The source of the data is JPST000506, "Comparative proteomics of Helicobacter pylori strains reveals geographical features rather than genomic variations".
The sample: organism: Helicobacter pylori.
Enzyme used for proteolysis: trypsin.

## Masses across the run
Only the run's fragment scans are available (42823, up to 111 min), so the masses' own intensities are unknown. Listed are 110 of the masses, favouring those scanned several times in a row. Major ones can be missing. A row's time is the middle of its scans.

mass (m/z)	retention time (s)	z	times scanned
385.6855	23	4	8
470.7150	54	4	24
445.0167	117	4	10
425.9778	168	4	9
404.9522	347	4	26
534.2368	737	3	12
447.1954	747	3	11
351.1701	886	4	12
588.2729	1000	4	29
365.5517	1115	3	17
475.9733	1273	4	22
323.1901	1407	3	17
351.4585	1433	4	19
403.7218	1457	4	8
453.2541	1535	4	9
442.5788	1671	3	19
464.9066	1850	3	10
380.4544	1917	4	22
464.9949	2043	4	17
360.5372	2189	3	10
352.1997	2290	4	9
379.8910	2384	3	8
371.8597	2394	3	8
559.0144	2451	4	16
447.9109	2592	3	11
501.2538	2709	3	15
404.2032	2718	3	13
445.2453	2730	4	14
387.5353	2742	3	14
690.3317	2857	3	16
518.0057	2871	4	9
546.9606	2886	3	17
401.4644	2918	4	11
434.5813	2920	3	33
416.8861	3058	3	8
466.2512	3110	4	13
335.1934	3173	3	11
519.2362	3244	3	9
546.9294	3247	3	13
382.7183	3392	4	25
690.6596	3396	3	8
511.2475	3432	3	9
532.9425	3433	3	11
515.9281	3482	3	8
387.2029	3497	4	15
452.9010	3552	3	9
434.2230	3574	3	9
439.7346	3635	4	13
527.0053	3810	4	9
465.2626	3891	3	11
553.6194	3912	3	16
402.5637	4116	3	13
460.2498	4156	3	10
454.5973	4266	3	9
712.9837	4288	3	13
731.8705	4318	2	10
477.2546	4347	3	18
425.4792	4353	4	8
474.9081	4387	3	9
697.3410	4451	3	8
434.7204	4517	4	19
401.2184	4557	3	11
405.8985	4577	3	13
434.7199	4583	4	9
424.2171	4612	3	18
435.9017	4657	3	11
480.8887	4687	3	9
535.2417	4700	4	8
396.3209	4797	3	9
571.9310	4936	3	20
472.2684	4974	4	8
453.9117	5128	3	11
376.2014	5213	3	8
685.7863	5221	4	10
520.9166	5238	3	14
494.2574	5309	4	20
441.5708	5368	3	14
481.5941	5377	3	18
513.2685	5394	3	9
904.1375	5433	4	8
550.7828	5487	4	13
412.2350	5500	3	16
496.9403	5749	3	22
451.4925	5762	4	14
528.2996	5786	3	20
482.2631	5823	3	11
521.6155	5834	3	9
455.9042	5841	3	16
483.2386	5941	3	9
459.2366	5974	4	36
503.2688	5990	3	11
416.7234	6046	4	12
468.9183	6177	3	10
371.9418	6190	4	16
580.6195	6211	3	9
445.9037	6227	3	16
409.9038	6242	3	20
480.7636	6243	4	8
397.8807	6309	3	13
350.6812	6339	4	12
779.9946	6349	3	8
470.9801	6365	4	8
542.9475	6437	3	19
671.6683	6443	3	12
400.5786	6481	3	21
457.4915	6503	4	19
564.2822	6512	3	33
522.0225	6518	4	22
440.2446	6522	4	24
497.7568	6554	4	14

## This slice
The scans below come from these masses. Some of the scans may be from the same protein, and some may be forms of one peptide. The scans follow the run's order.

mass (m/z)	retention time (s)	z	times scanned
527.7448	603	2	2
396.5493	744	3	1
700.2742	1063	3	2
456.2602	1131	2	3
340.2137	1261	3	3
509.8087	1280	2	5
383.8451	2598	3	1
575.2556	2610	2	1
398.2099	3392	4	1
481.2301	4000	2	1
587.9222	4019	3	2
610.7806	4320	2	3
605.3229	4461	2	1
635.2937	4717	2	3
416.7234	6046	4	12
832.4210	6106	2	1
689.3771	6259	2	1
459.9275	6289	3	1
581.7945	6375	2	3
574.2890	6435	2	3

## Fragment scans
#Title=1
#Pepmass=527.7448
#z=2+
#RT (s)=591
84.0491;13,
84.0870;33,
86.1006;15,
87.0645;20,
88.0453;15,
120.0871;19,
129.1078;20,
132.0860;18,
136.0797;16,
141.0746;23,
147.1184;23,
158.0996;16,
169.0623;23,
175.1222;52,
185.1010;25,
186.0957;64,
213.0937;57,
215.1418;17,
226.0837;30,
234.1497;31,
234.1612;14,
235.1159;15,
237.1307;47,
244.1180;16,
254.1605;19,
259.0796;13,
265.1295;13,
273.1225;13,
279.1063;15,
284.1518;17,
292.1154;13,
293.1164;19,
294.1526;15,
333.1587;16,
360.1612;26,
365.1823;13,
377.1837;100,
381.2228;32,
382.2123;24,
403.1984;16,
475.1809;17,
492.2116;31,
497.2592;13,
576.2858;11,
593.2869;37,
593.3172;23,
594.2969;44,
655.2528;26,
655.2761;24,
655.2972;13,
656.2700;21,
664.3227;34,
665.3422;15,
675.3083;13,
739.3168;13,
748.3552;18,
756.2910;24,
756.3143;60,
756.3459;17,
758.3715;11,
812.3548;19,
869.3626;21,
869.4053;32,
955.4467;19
Fragment ions: 175.12 [y(1)], 377.18 [y(3)], 492.21 [y(4)], 655.28 [y(5)], 756.31 [y(6)], 869.41 [y(7)], 273.12 [y(2)-NH3], 360.16 [y(3)-NH3], 475.18 [y(4)-NH3], 169.06 [b(2)-NH3], 382.21 [b(4)-H2O], 136.08 [immonium Y]
Proposed sequence: ANLTYDSDR (99%)
Protein: Outer membrane beta-barrel protein HofC (BIZ48_07650, A0A1Q9JBT2)

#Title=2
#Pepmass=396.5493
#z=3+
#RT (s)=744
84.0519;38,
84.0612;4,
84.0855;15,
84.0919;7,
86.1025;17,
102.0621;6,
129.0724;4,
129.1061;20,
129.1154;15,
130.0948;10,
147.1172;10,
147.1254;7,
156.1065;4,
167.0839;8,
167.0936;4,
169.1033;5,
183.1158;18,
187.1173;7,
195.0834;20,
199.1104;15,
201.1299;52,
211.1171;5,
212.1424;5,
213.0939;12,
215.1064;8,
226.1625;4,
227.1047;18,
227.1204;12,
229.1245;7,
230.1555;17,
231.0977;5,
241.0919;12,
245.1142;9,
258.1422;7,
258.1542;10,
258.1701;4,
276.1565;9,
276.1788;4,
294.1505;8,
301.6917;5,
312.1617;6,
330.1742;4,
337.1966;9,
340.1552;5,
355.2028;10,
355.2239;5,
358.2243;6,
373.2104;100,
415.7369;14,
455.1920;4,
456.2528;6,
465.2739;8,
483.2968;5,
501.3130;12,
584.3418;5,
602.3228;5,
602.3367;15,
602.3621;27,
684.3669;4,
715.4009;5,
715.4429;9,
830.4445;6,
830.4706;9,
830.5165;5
Fragment ions: 147.12 [y(1)], 276.16 [y(2)], 373.21 [y(3)], 501.31 [y(4)], 602.36 [y(5)], 715.44 [y(6)], 358.22 [y(6)(2+)], 830.47 [y(7)], 415.74 [y(7)(2+)], 465.27 [y(8)(2+)], 258.14 [y(2)-H2O], 355.20 [y(3)-H2O], 483.30 [y(4)-H2O], 584.34 [y(5)-H2O], 340.16 [b(3)-H2O], 231.10 [a(2)], 330.17 [a(3)], 456.25 [internal TKPE]
Proposed sequence: EEVDITKPEK (99%)
Protein: Fumarate reductase iron-sulfur subunit (frdB, Q9ZMP1)

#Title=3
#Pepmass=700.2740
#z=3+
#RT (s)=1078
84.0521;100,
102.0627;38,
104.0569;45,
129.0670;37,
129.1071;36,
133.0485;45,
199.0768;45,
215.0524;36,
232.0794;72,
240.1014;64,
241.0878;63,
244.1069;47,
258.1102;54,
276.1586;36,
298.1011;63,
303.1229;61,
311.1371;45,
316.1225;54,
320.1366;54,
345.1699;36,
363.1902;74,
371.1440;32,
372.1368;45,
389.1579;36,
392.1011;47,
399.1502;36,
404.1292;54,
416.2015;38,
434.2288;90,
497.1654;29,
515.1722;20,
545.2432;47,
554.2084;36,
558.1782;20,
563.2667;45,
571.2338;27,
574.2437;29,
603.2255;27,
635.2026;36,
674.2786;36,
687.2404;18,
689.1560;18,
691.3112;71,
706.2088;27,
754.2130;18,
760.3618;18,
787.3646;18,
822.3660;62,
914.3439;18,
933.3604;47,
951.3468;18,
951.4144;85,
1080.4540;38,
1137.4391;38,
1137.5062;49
Fragment ions: 276.16 [y(2)], 363.19 [y(3)], 434.23 [y(4)], 563.27 [y(5)], 822.37 [y(7)], 951.41 [y(8)], 1080.45 [y(9)], 232.08 [b(2)], 404.13 [internal C[Carbamidomethyl]NE]
Proposed sequence: AC[Carbamidomethyl]AC[Carbamidomethyl]NEQQGEEMQEASEK (90%)
Protein: Protein GrpE (grpE, A0AAE7DTC8)

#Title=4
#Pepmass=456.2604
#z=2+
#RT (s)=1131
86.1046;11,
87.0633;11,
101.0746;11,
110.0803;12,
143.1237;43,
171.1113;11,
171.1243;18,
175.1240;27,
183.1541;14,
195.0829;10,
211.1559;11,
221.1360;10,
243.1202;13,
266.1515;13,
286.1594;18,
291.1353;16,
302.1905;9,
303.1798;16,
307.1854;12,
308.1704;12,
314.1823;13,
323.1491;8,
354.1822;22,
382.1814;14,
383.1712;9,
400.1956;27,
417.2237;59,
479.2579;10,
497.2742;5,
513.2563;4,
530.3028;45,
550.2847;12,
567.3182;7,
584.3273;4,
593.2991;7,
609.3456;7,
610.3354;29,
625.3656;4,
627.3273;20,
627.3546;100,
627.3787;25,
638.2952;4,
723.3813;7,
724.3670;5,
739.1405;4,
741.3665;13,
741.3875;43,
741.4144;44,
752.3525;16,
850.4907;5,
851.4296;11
Fragment ions: 303.18 [y(2)], 417.22 [y(3)], 530.30 [y(4)], 627.35 [y(5)], 314.18 [y(5)(2+)], 741.39 [y(6)], 171.11 [b(2)], 609.35 [b(6)], 400.20 [y(3)-NH3], 610.34 [y(5)-NH3], 724.37 [y(6)-NH3]
Proposed sequence: AVNPLNQR (99%)
Protein: a variant or close relative of Isoleucine--tRNA ligase (ileS, P56456)

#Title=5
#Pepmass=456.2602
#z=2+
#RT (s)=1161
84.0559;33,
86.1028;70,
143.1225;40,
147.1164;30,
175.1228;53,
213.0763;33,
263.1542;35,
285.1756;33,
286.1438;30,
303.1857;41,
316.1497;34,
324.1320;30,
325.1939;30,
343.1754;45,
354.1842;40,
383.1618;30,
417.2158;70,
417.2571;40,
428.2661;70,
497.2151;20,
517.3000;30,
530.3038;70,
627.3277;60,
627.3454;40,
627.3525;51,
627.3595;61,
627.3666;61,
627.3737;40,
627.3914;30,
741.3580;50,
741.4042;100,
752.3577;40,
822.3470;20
Same precursor as scan 4. Recurring here: scan 4's y(3), y(4), y(5) and y(6).
Fragment ions: 417.22 [y(3)], 530.30 [y(4)], 627.36 [y(5)], 741.40 [y(6)]
Proposed sequence: AVNPLNQR (99%)
Protein: a variant or close relative of Isoleucine--tRNA ligase (ileS, P56456)

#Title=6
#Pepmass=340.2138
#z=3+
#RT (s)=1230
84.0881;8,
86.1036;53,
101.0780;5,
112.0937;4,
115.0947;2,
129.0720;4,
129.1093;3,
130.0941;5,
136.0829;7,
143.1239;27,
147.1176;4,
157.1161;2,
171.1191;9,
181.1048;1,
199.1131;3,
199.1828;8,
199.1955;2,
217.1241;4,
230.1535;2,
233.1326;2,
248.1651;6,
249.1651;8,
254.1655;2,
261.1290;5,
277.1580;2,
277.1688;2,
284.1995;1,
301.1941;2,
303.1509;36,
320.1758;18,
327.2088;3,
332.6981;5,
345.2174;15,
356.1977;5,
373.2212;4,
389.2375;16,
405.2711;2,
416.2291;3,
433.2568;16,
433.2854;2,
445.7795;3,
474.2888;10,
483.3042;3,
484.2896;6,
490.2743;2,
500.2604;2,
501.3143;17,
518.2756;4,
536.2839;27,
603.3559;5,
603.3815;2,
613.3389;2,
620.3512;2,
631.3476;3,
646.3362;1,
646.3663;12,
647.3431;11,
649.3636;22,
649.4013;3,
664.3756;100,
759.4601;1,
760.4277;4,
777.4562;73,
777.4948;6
Fragment ions: 248.17 [y(2)], 345.22 [y(3)], 501.31 [y(4)], 664.38 [y(5)], 332.70 [y(5)(2+)], 777.46 [y(6)], 389.24 [y(6)(2+)], 445.78 [y(7)(2+)], 474.29 [y(8)(2+)], 230.15 [y(2)-H2O], 327.21 [y(3)-H2O], 483.30 [y(4)-H2O], 484.29 [y(4)-NH3], 646.37 [y(5)-H2O], 647.34 [y(5)-NH3], 759.46 [y(6)-H2O], 760.43 [y(6)-NH3], 277.16 [internal IY], 284.20 [internal GII], 320.18 [internal YR], 433.26 [internal IYR], 518.28 [internal YRPT]
Proposed sequence: AGIIYRPTK (99%)
Protein: Outer membrane beta-barrel protein HofC (BIZ48_07650, A0A1Q9JBT2)

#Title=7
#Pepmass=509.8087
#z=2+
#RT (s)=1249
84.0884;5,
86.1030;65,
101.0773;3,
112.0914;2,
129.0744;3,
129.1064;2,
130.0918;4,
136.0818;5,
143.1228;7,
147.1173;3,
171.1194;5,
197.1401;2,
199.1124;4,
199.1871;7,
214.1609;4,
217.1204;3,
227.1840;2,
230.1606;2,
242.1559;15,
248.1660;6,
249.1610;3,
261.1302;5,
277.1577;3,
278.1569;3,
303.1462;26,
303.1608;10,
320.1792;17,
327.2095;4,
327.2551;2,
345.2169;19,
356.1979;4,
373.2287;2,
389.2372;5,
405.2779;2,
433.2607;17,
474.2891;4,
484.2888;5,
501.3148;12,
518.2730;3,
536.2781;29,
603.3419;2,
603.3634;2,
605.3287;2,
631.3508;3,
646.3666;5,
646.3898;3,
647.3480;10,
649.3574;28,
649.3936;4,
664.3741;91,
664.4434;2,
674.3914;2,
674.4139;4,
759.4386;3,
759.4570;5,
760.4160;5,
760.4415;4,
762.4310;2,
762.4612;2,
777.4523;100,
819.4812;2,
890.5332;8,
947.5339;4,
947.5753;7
Same neutral mass as scan 6, at another charge and at about the same time. Recurring here: that scan's y(3), y(4), y(5), y(6), y(6)(2+) and y(8)(2+).
Fragment ions: 345.22 [y(3)], 501.31 [y(4)], 664.37 [y(5)], 777.45 [y(6)], 389.24 [y(6)(2+)], 890.53 [y(7)], 947.58 [y(8)], 474.29 [y(8)(2+)], 674.39 [b(6)], 484.29 [y(4)-NH3], 242.16 [y(4)-H2O(2+)], 646.37 [y(5)-H2O], 647.35 [y(5)-NH3], 759.46 [y(6)-H2O], 760.44 [y(6)-NH3], 518.27 [internal YRPT]
Proposed sequence: AGIIYRPTK (99%)
Protein: Outer membrane beta-barrel protein HofC (BIZ48_07650, A0A1Q9JBT2)

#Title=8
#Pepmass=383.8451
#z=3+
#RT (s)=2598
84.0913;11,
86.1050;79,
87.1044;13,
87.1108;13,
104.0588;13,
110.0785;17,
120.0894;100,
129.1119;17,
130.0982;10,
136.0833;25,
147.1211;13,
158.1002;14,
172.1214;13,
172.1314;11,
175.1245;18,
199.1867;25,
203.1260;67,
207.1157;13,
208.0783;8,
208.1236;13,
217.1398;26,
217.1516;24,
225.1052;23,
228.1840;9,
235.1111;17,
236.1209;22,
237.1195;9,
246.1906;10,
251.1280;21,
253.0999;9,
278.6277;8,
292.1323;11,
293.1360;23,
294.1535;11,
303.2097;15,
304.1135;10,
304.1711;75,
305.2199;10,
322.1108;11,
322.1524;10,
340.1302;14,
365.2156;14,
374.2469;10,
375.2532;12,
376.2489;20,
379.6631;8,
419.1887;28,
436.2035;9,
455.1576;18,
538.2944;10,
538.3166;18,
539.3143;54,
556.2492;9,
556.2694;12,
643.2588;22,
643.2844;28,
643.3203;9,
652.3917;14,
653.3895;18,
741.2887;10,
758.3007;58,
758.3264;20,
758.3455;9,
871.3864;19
Fragment ions: 419.19 [y(3)], 556.25 [y(4)], 278.63 [y(4)(2+)], 643.28 [y(5)], 758.30 [y(6)], 379.66 [y(6)(2+)], 871.39 [y(7)], 436.20 [y(7)(2+)], 741.29 [y(6)-NH3]
Proposed sequence: FMIDSHDER (90%)
Protein: Fumarate reductase iron-sulfur subunit (frdB, Q9ZMP1)

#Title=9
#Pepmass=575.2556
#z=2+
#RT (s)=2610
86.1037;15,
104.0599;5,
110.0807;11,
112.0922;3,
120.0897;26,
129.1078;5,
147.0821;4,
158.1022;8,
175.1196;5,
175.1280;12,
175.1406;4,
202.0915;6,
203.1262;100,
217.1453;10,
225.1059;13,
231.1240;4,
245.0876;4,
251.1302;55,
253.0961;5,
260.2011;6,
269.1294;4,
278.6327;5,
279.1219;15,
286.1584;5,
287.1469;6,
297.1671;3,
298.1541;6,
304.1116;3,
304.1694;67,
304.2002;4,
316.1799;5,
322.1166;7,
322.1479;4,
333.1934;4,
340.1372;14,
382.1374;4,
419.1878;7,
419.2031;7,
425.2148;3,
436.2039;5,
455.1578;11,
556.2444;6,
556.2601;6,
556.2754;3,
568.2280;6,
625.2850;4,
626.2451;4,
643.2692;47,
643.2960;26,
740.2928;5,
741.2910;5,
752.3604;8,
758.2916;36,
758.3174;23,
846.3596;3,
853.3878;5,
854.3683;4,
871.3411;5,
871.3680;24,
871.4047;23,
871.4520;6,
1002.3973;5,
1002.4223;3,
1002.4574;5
Same neutral mass as scan 8, in a different charge state and at about the same time. Recurring here: that scan's y(3), y(4), y(4)(2+), y(5), y(6), y(7) and y(7)(2+).
Fragment ions: 175.12 [y(1)], 304.17 [y(2)], 419.19 [y(3)], 556.24 [y(4)], 278.63 [y(4)(2+)], 643.27 [y(5)], 322.15 [y(5)(2+)], 758.32 [y(6)], 871.40 [y(7)], 436.20 [y(7)(2+)], 1002.42 [y(8)], 279.12 [b(2)], 846.36 [b(7)], 286.16 [y(2)-H2O], 625.29 [y(5)-H2O], 626.25 [y(5)-NH3], 740.29 [y(6)-H2O], 741.29 [y(6)-NH3], 853.39 [y(7)-H2O], 854.37 [y(7)-NH3], 382.14 [internal HDE], 455.16 [internal DSHD]
Proposed sequence: FMIDSHDER (99%)
Protein: Fumarate reductase iron-sulfur subunit (frdB, Q9ZMP1)

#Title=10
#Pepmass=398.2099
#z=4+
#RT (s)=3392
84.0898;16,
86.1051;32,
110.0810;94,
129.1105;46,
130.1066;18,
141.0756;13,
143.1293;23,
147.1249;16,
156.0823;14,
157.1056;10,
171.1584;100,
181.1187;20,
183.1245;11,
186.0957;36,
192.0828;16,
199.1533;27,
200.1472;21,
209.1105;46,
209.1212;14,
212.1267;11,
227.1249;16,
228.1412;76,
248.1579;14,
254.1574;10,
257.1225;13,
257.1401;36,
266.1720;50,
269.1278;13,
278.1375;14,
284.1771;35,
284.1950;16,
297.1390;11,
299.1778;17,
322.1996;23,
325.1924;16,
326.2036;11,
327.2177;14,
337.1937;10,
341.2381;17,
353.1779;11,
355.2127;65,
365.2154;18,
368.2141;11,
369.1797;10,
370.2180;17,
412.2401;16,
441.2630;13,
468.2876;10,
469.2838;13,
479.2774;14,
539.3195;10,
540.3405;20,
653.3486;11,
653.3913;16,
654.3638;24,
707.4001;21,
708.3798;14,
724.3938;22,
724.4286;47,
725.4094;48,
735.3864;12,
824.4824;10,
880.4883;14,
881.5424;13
Fragment ions: none
Proposed sequence: none found

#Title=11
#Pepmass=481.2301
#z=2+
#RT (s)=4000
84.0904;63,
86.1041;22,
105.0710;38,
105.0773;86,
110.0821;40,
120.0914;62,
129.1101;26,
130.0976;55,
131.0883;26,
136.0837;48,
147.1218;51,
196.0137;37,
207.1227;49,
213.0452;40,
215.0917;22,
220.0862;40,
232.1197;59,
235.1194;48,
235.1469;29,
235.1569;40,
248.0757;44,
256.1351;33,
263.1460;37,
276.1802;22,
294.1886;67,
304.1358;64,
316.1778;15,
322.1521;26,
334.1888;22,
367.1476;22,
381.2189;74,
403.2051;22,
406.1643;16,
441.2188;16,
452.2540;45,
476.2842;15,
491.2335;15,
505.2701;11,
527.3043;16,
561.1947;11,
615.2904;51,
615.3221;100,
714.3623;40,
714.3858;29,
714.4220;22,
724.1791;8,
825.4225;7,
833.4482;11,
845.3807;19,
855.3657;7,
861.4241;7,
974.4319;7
Fragment ions: 381.22 [y(3)], 452.25 [y(4)], 615.32 [y(5)], 714.39 [y(6)]
Proposed sequence: SC[Carbamidomethyl]VYASFK (90%)
Protein: tRNA (guanine-N(7)-)-methyltransferase (trmB, O25443)

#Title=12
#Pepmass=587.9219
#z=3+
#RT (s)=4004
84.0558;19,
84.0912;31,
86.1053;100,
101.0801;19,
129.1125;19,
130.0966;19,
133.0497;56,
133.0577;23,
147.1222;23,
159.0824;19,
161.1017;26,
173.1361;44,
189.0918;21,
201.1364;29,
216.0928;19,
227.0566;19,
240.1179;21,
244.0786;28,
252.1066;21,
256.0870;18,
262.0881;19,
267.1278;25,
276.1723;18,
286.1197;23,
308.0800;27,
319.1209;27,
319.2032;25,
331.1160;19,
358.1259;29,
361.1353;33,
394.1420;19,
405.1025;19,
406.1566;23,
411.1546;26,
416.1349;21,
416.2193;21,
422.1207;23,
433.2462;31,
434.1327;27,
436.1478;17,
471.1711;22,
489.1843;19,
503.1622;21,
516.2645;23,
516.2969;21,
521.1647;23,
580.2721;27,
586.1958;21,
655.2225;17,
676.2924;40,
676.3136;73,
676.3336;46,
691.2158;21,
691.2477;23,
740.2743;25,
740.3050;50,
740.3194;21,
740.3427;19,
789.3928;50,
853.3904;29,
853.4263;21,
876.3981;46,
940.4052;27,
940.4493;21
Fragment ions: 319.20 [y(3)], 433.25 [y(4)], 580.27 [y(5)], 740.31 [y(6)], 853.39 [y(7)], 940.41 [y(8)], 416.22 [y(4)-NH3], 789.39 [y(7)-CH4SO], 489.18 [b(5)-H2O], 691.25 [b(7)-H2O]
Proposed sequence: TSC[Carbamidomethyl]GTDSLSLC[Carbamidomethyl]M[Oxidation]NATK (70%); else TSC[Carbamidomethyl]GTVSSELC[Carbamidomethyl]M[Oxidation]NATK (20%)
Different peptides fit this precursor.
Protein: a variant or close relative of Outer membrane beta-barrel protein HofC (BIZ48_07650, A0A1Q9JBT2), if the peptide is right

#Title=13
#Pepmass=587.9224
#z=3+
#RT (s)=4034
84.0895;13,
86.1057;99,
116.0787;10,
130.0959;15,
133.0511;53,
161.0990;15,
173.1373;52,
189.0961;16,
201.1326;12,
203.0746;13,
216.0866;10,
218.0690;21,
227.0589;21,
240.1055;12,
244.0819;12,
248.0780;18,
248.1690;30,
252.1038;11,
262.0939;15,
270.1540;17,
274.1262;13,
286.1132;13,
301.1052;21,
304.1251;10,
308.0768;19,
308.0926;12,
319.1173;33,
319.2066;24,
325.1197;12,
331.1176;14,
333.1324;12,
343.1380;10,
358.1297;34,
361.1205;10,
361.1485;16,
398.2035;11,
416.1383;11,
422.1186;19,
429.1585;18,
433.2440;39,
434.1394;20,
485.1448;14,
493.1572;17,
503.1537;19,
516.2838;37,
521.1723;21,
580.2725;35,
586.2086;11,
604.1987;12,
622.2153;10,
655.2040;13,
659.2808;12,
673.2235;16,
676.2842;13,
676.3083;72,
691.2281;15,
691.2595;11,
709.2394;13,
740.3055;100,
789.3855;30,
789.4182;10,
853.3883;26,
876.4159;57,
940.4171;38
Fragment ions: 433.24 [y(4)], 580.27 [y(5)], 740.31 [y(6)], 853.39 [y(7)], 940.42 [y(8)], 622.22 [b(6)], 709.24 [b(7)], 676.31 [y(6)-CH4SO], 789.39 [y(7)-CH4SO], 876.42 [y(8)-CH4SO], 604.20 [b(6)-H2O], 691.23 [b(7)-H2O], 422.12 [internal C[Carbamidomethyl]M[Oxidation]N]
Proposed sequence: TSC[Carbamidomethyl]GTDSLSLC[Carbamidomethyl]M[Oxidation]NATK (90%)
Protein: a variant or close relative of Outer membrane beta-barrel protein HofC (BIZ48_07650, A0A1Q9JBT2)

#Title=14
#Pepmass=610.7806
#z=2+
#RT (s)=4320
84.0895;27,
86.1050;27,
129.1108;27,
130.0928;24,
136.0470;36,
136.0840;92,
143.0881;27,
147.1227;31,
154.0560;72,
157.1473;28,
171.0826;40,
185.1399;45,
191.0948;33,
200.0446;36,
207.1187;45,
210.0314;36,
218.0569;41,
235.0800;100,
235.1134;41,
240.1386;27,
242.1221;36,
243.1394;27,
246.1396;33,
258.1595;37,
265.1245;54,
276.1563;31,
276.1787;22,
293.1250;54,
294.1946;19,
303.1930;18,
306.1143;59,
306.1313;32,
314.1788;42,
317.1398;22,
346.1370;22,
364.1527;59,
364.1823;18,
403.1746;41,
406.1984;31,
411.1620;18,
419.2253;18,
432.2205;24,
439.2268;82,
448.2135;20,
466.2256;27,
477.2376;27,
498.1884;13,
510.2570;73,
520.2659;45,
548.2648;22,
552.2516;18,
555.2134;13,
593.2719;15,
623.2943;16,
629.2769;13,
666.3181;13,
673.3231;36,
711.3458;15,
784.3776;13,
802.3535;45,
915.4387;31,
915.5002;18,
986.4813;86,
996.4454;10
Fragment ions: 276.16 [y(2)], 439.23 [y(3)], 510.26 [y(4)], 673.32 [y(5)], 802.35 [y(6)], 915.44 [y(7)], 986.48 [y(8)], 306.11 [b(3)], 364.15 [internal EYA], 406.20 [internal LEY], 477.24 [internal ALEY]
Proposed sequence: SM[Oxidation]ALEYAYEK (99%)
Protein: Protein GrpE (grpE, A0AAE7DTC8)

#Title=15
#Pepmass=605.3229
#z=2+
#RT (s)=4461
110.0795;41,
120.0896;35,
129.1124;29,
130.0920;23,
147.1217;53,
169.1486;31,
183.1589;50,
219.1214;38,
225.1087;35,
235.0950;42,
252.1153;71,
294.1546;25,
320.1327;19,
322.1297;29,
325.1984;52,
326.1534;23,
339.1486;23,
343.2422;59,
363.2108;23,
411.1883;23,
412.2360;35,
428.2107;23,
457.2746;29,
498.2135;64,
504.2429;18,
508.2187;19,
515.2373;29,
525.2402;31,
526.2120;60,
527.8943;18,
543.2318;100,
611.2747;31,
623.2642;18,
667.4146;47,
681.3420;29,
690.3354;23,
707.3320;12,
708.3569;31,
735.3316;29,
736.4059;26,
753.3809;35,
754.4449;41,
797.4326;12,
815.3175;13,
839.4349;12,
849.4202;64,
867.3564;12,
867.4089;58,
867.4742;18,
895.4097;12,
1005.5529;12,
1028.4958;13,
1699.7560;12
Fragment ions: 457.27 [y(4)], 667.41 [y(6)], 754.44 [y(7)], 1005.55 [y(9)], 543.23 [b(5)], 753.38 [b(7)], 867.41 [b(8)], 526.21 [b(5)-NH3], 623.26 [b(6)-NH3], 515.24 [a(5)]
Proposed sequence: GFNHSPINPVK (98%)
Protein: Outer membrane beta-barrel protein HofC (BIZ48_07650, A0A1Q9JBT2)

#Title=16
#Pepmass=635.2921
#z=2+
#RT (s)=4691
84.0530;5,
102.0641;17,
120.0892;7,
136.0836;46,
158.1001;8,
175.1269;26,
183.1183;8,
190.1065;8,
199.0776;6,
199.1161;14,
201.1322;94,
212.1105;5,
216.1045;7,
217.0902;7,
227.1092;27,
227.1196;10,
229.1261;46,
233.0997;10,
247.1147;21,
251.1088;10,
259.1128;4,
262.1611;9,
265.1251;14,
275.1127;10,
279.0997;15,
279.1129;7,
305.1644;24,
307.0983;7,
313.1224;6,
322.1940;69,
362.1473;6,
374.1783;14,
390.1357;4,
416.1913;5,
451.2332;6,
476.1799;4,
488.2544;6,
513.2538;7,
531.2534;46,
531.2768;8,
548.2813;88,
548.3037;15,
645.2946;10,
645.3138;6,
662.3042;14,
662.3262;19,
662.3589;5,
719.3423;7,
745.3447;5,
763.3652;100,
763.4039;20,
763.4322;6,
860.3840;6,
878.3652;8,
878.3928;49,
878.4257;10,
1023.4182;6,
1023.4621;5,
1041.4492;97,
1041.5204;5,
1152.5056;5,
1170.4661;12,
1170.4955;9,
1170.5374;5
Fragment ions: 451.23 [y(3)], 548.28 [y(4)], 662.33 [y(5)], 763.37 [y(6)], 878.39 [y(7)], 1041.45 [y(8)], 1170.50 [y(9)], 305.16 [y(2)-NH3], 531.25 [y(4)-NH3], 645.29 [y(5)-NH3], 745.34 [y(6)-H2O], 860.38 [y(7)-H2O], 1023.46 [y(8)-H2O], 1152.51 [y(9)-H2O], 374.18 [b(3)-H2O]
Proposed sequence: VEYDTNPEFR (99%)
Protein: Outer membrane beta-barrel protein HofC (BIZ48_07650, A0A1Q9JBT2)

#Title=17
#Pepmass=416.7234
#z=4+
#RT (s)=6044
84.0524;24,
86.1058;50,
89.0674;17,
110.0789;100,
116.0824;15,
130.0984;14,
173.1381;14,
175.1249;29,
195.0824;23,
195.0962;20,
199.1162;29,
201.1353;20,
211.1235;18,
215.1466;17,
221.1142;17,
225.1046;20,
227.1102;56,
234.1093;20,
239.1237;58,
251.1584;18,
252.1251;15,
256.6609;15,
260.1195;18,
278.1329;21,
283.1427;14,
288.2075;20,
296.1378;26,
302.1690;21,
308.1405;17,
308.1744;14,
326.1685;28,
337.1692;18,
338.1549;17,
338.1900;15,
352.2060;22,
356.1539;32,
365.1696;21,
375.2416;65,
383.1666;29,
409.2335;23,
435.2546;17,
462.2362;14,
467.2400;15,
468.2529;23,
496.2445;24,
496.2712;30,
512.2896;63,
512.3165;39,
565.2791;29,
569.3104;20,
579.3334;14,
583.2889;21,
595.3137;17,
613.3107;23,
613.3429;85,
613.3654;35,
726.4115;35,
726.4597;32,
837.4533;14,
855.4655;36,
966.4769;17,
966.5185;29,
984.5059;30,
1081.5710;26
Fragment ions: 288.21 [y(2)], 375.24 [y(3)], 512.29 [y(4)], 613.34 [y(5)], 726.41 [y(6)], 855.47 [y(7)], 984.51 [y(8)], 1081.57 [y(9)], 383.17 [b(4)], 496.24 [b(5)], 583.29 [b(6)], 837.45 [y(7)-H2O], 966.52 [y(8)-H2O], 565.28 [b(6)-H2O], 283.14 [b(6)-H2O(2+)], 468.25 [a(5)]
Proposed sequence: SGTHLSPEEITHSIR (99%)
Protein: Ferric uptake regulation protein (fur, O25671)

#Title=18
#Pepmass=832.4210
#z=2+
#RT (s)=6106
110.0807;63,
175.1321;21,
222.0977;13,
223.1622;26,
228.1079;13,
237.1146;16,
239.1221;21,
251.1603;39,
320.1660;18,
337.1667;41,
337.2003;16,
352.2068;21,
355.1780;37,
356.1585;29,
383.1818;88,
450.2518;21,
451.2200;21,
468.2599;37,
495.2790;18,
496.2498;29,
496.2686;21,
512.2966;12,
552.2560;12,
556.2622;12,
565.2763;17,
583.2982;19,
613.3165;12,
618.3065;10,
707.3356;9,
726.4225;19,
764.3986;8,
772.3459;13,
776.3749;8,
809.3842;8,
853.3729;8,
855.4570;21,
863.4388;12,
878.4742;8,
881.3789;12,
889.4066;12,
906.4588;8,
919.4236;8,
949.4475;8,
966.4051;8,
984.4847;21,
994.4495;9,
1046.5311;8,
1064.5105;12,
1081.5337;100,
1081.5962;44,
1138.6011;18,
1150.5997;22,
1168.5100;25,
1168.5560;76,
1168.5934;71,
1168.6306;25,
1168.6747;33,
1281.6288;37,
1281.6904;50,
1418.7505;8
The same neutral mass as scan 17, in a different charge state. The peaks in common include that scan's b(5), y(4), y(6) and y(7).
Fragment ions: 512.30 [y(4)], 726.42 [y(6)], 855.46 [y(7)], 1168.59 [y(10)], 1281.69 [y(11)], 1418.75 [y(12)], 496.25 [b(5)], 809.38 [b(8)], 1150.60 [y(10)-H2O], 565.28 [b(6)-H2O], 468.26 [a(5)]
Proposed sequence: SGTHLSPEEITHSIR (90%)
Protein: Ferric uptake regulation protein (fur, O25671)

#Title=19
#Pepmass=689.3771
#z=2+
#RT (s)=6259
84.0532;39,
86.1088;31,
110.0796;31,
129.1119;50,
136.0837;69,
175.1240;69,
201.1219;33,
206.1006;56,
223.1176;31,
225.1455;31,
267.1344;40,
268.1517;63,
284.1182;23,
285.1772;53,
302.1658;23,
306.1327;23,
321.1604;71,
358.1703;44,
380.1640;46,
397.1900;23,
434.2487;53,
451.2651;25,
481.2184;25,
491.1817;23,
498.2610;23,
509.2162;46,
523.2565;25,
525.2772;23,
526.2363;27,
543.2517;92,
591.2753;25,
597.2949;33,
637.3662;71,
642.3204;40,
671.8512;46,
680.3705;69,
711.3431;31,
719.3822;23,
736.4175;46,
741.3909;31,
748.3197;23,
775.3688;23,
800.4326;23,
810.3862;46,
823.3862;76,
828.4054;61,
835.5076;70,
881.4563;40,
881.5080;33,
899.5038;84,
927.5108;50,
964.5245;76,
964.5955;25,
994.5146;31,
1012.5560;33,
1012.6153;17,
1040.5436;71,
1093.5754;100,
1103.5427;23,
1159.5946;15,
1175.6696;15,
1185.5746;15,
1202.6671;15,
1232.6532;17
Fragment ions: 451.27 [y(3)], 637.37 [y(5)], 835.51 [y(7)], 1093.58 [y(9)], 543.25 [b(4)], 642.32 [b(5)], 741.39 [b(6)], 321.16 [y(2)-NH3], 1232.65 [y(10)-NH3], 397.19 [b(3)-NH3], 680.37 [p-H2O(2+)], 129.11 [immonium R]
Proposed sequence: QREEVVSVLYR (99%)
Protein: Ferric uptake regulation protein (fur, O25671)

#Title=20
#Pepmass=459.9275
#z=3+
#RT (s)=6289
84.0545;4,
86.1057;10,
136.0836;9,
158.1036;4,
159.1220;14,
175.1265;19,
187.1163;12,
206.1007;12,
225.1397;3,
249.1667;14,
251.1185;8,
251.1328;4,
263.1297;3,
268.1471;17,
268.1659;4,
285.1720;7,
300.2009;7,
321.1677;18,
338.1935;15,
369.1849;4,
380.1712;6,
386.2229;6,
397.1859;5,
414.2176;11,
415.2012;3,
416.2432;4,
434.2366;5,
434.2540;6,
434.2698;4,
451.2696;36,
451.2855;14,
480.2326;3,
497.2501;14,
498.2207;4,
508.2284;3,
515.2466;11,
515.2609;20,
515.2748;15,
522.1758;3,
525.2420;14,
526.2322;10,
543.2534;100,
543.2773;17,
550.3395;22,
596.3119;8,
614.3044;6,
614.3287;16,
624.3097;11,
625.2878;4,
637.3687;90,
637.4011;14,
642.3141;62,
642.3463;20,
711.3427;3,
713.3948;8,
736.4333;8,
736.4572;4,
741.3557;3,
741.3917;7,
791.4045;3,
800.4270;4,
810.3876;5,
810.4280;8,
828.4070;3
Same neutral mass as scan 19, at another charge and at about the same time. Shared peaks include scan 19's b(4), b(5), b(6), y(3) and y(5).
Fragment ions: 451.27 [y(3)], 550.34 [y(4)], 637.37 [y(5)], 736.43 [y(6)], 285.17 [b(2)], 414.22 [b(3)], 543.25 [b(4)], 642.31 [b(5)], 741.39 [b(6)], 828.41 [b(7)], 434.24 [y(3)-NH3], 397.19 [b(3)-NH3], 525.24 [b(4)-H2O], 526.23 [b(4)-NH3], 624.31 [b(5)-H2O], 625.29 [b(5)-NH3], 515.26 [a(4)], 614.33 [a(5)], 713.39 [a(6)], 800.43 [a(7)]
Proposed sequence: QREEVVSVLYR (99%)
Protein: Ferric uptake regulation protein (fur, O25671)

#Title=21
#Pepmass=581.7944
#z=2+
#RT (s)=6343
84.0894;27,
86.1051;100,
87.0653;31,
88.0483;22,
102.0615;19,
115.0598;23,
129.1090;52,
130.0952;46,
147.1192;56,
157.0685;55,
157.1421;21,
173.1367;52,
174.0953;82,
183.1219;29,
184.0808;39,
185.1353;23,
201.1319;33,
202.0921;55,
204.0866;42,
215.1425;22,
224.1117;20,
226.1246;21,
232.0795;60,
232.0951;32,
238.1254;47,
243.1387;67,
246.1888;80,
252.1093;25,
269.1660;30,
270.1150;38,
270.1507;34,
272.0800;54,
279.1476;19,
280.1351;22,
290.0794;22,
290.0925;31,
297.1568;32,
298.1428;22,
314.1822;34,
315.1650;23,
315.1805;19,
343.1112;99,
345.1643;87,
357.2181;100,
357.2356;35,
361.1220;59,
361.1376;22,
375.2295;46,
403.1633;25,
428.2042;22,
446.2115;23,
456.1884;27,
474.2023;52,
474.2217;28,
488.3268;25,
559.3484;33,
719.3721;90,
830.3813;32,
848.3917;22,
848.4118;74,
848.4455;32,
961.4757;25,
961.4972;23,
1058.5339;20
Fragment ions: 559.35 [y(5)], 719.37 [y(6)], 848.41 [y(7)], 961.50 [y(8)], 315.17 [b(3)], 297.16 [b(3)-H2O], 298.14 [b(3)-NH3]
Proposed sequence: NSLEC[Carbamidomethyl]AIEVK (99%)
Protein: Isoleucine--tRNA ligase (ileS, P56456)

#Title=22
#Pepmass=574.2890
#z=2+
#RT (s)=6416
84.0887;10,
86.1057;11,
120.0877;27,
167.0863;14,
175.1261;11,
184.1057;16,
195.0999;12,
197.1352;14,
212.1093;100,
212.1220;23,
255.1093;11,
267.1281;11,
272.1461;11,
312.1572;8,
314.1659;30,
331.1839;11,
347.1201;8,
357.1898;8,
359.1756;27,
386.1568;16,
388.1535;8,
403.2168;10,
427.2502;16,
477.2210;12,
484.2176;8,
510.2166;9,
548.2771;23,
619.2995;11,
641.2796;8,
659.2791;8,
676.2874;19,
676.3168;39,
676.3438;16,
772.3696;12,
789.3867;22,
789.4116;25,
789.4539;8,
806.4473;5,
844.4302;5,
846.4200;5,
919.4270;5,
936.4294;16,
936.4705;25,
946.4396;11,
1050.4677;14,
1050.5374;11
Fragment ions: 477.22 [y(4)], 619.30 [y(6)], 676.32 [y(7)], 789.41 [y(8)], 936.47 [y(9)], 359.18 [b(3)], 772.37 [y(8)-NH3], 184.11 [a(2)]
Proposed sequence: PNFIGAAGMNR (99%)
Protein: Fumarate reductase iron-sulfur subunit (frdB, Q9ZMP1)

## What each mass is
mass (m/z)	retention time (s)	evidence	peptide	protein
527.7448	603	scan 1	ANLTYDSDR	Outer membrane beta-barrel protein HofC (A0A1Q9JBT2)
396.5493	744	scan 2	EEVDITKPEK	frdB
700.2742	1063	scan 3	AC[Carbamidomethyl]AC[Carbamidomethyl]NEQQGEEMQEASEK	grpE
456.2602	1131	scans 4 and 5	AVNPLNQR	a variant or close relative of ileS
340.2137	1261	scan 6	AGIIYRPTK	Outer membrane beta-barrel protein HofC (A0A1Q9JBT2)
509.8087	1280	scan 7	AGIIYRPTK	Outer membrane beta-barrel protein HofC (A0A1Q9JBT2)
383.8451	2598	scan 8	FMIDSHDER	frdB
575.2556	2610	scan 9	FMIDSHDER	frdB
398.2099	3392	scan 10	no label	-
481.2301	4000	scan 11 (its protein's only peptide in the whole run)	SC[Carbamidomethyl]VYASFK	trmB (rests on one peptide)
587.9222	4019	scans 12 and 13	TSC[Carbamidomethyl]GTDSLSLC[Carbamidomethyl]M[Oxidation]NATK	a variant or close relative of Outer membrane beta-barrel protein HofC (A0A1Q9JBT2)
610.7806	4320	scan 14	SM[Oxidation]ALEYAYEK	grpE
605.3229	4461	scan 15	GFNHSPINPVK	Outer membrane beta-barrel protein HofC (A0A1Q9JBT2)
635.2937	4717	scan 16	VEYDTNPEFR	Outer membrane beta-barrel protein HofC (A0A1Q9JBT2)
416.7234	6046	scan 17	SGTHLSPEEITHSIR	fur
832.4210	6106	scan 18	SGTHLSPEEITHSIR	fur
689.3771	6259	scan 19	QREEVVSVLYR	fur
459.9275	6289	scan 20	QREEVVSVLYR	fur
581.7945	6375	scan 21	NSLEC[Carbamidomethyl]AIEVK	ileS
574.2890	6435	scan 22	PNFIGAAGMNR	frdB

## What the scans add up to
- Scans 1, 6, 7, 13, 15 and 16: 5 peptides of Outer membrane beta-barrel protein HofC (BIZ48_07650, A0A1Q9JBT2) or of its close relatives. Scan 12 may belong here too.
- Scans 2, 8, 9 and 22: 3 peptides of Fumarate reductase iron-sulfur subunit (frdB, Q9ZMP1). These scans cover residues 129-138, 171-181 and 185-193 of its 245 residues.
- Scans 3 and 14: 2 peptides of Protein GrpE (grpE, A0AAE7DTC8). These scans cover residues 23-40 and 78-87 of its 191 residues.
- Scans 4, 5 and 21: 2 peptides of Isoleucine--tRNA ligase (ileS, P56456) or of its close relatives.
- Scans 17, 18, 19 and 20: 2 peptides of Ferric uptake regulation protein (fur, O25671). These scans cover residues 28-53 of its 150 residues.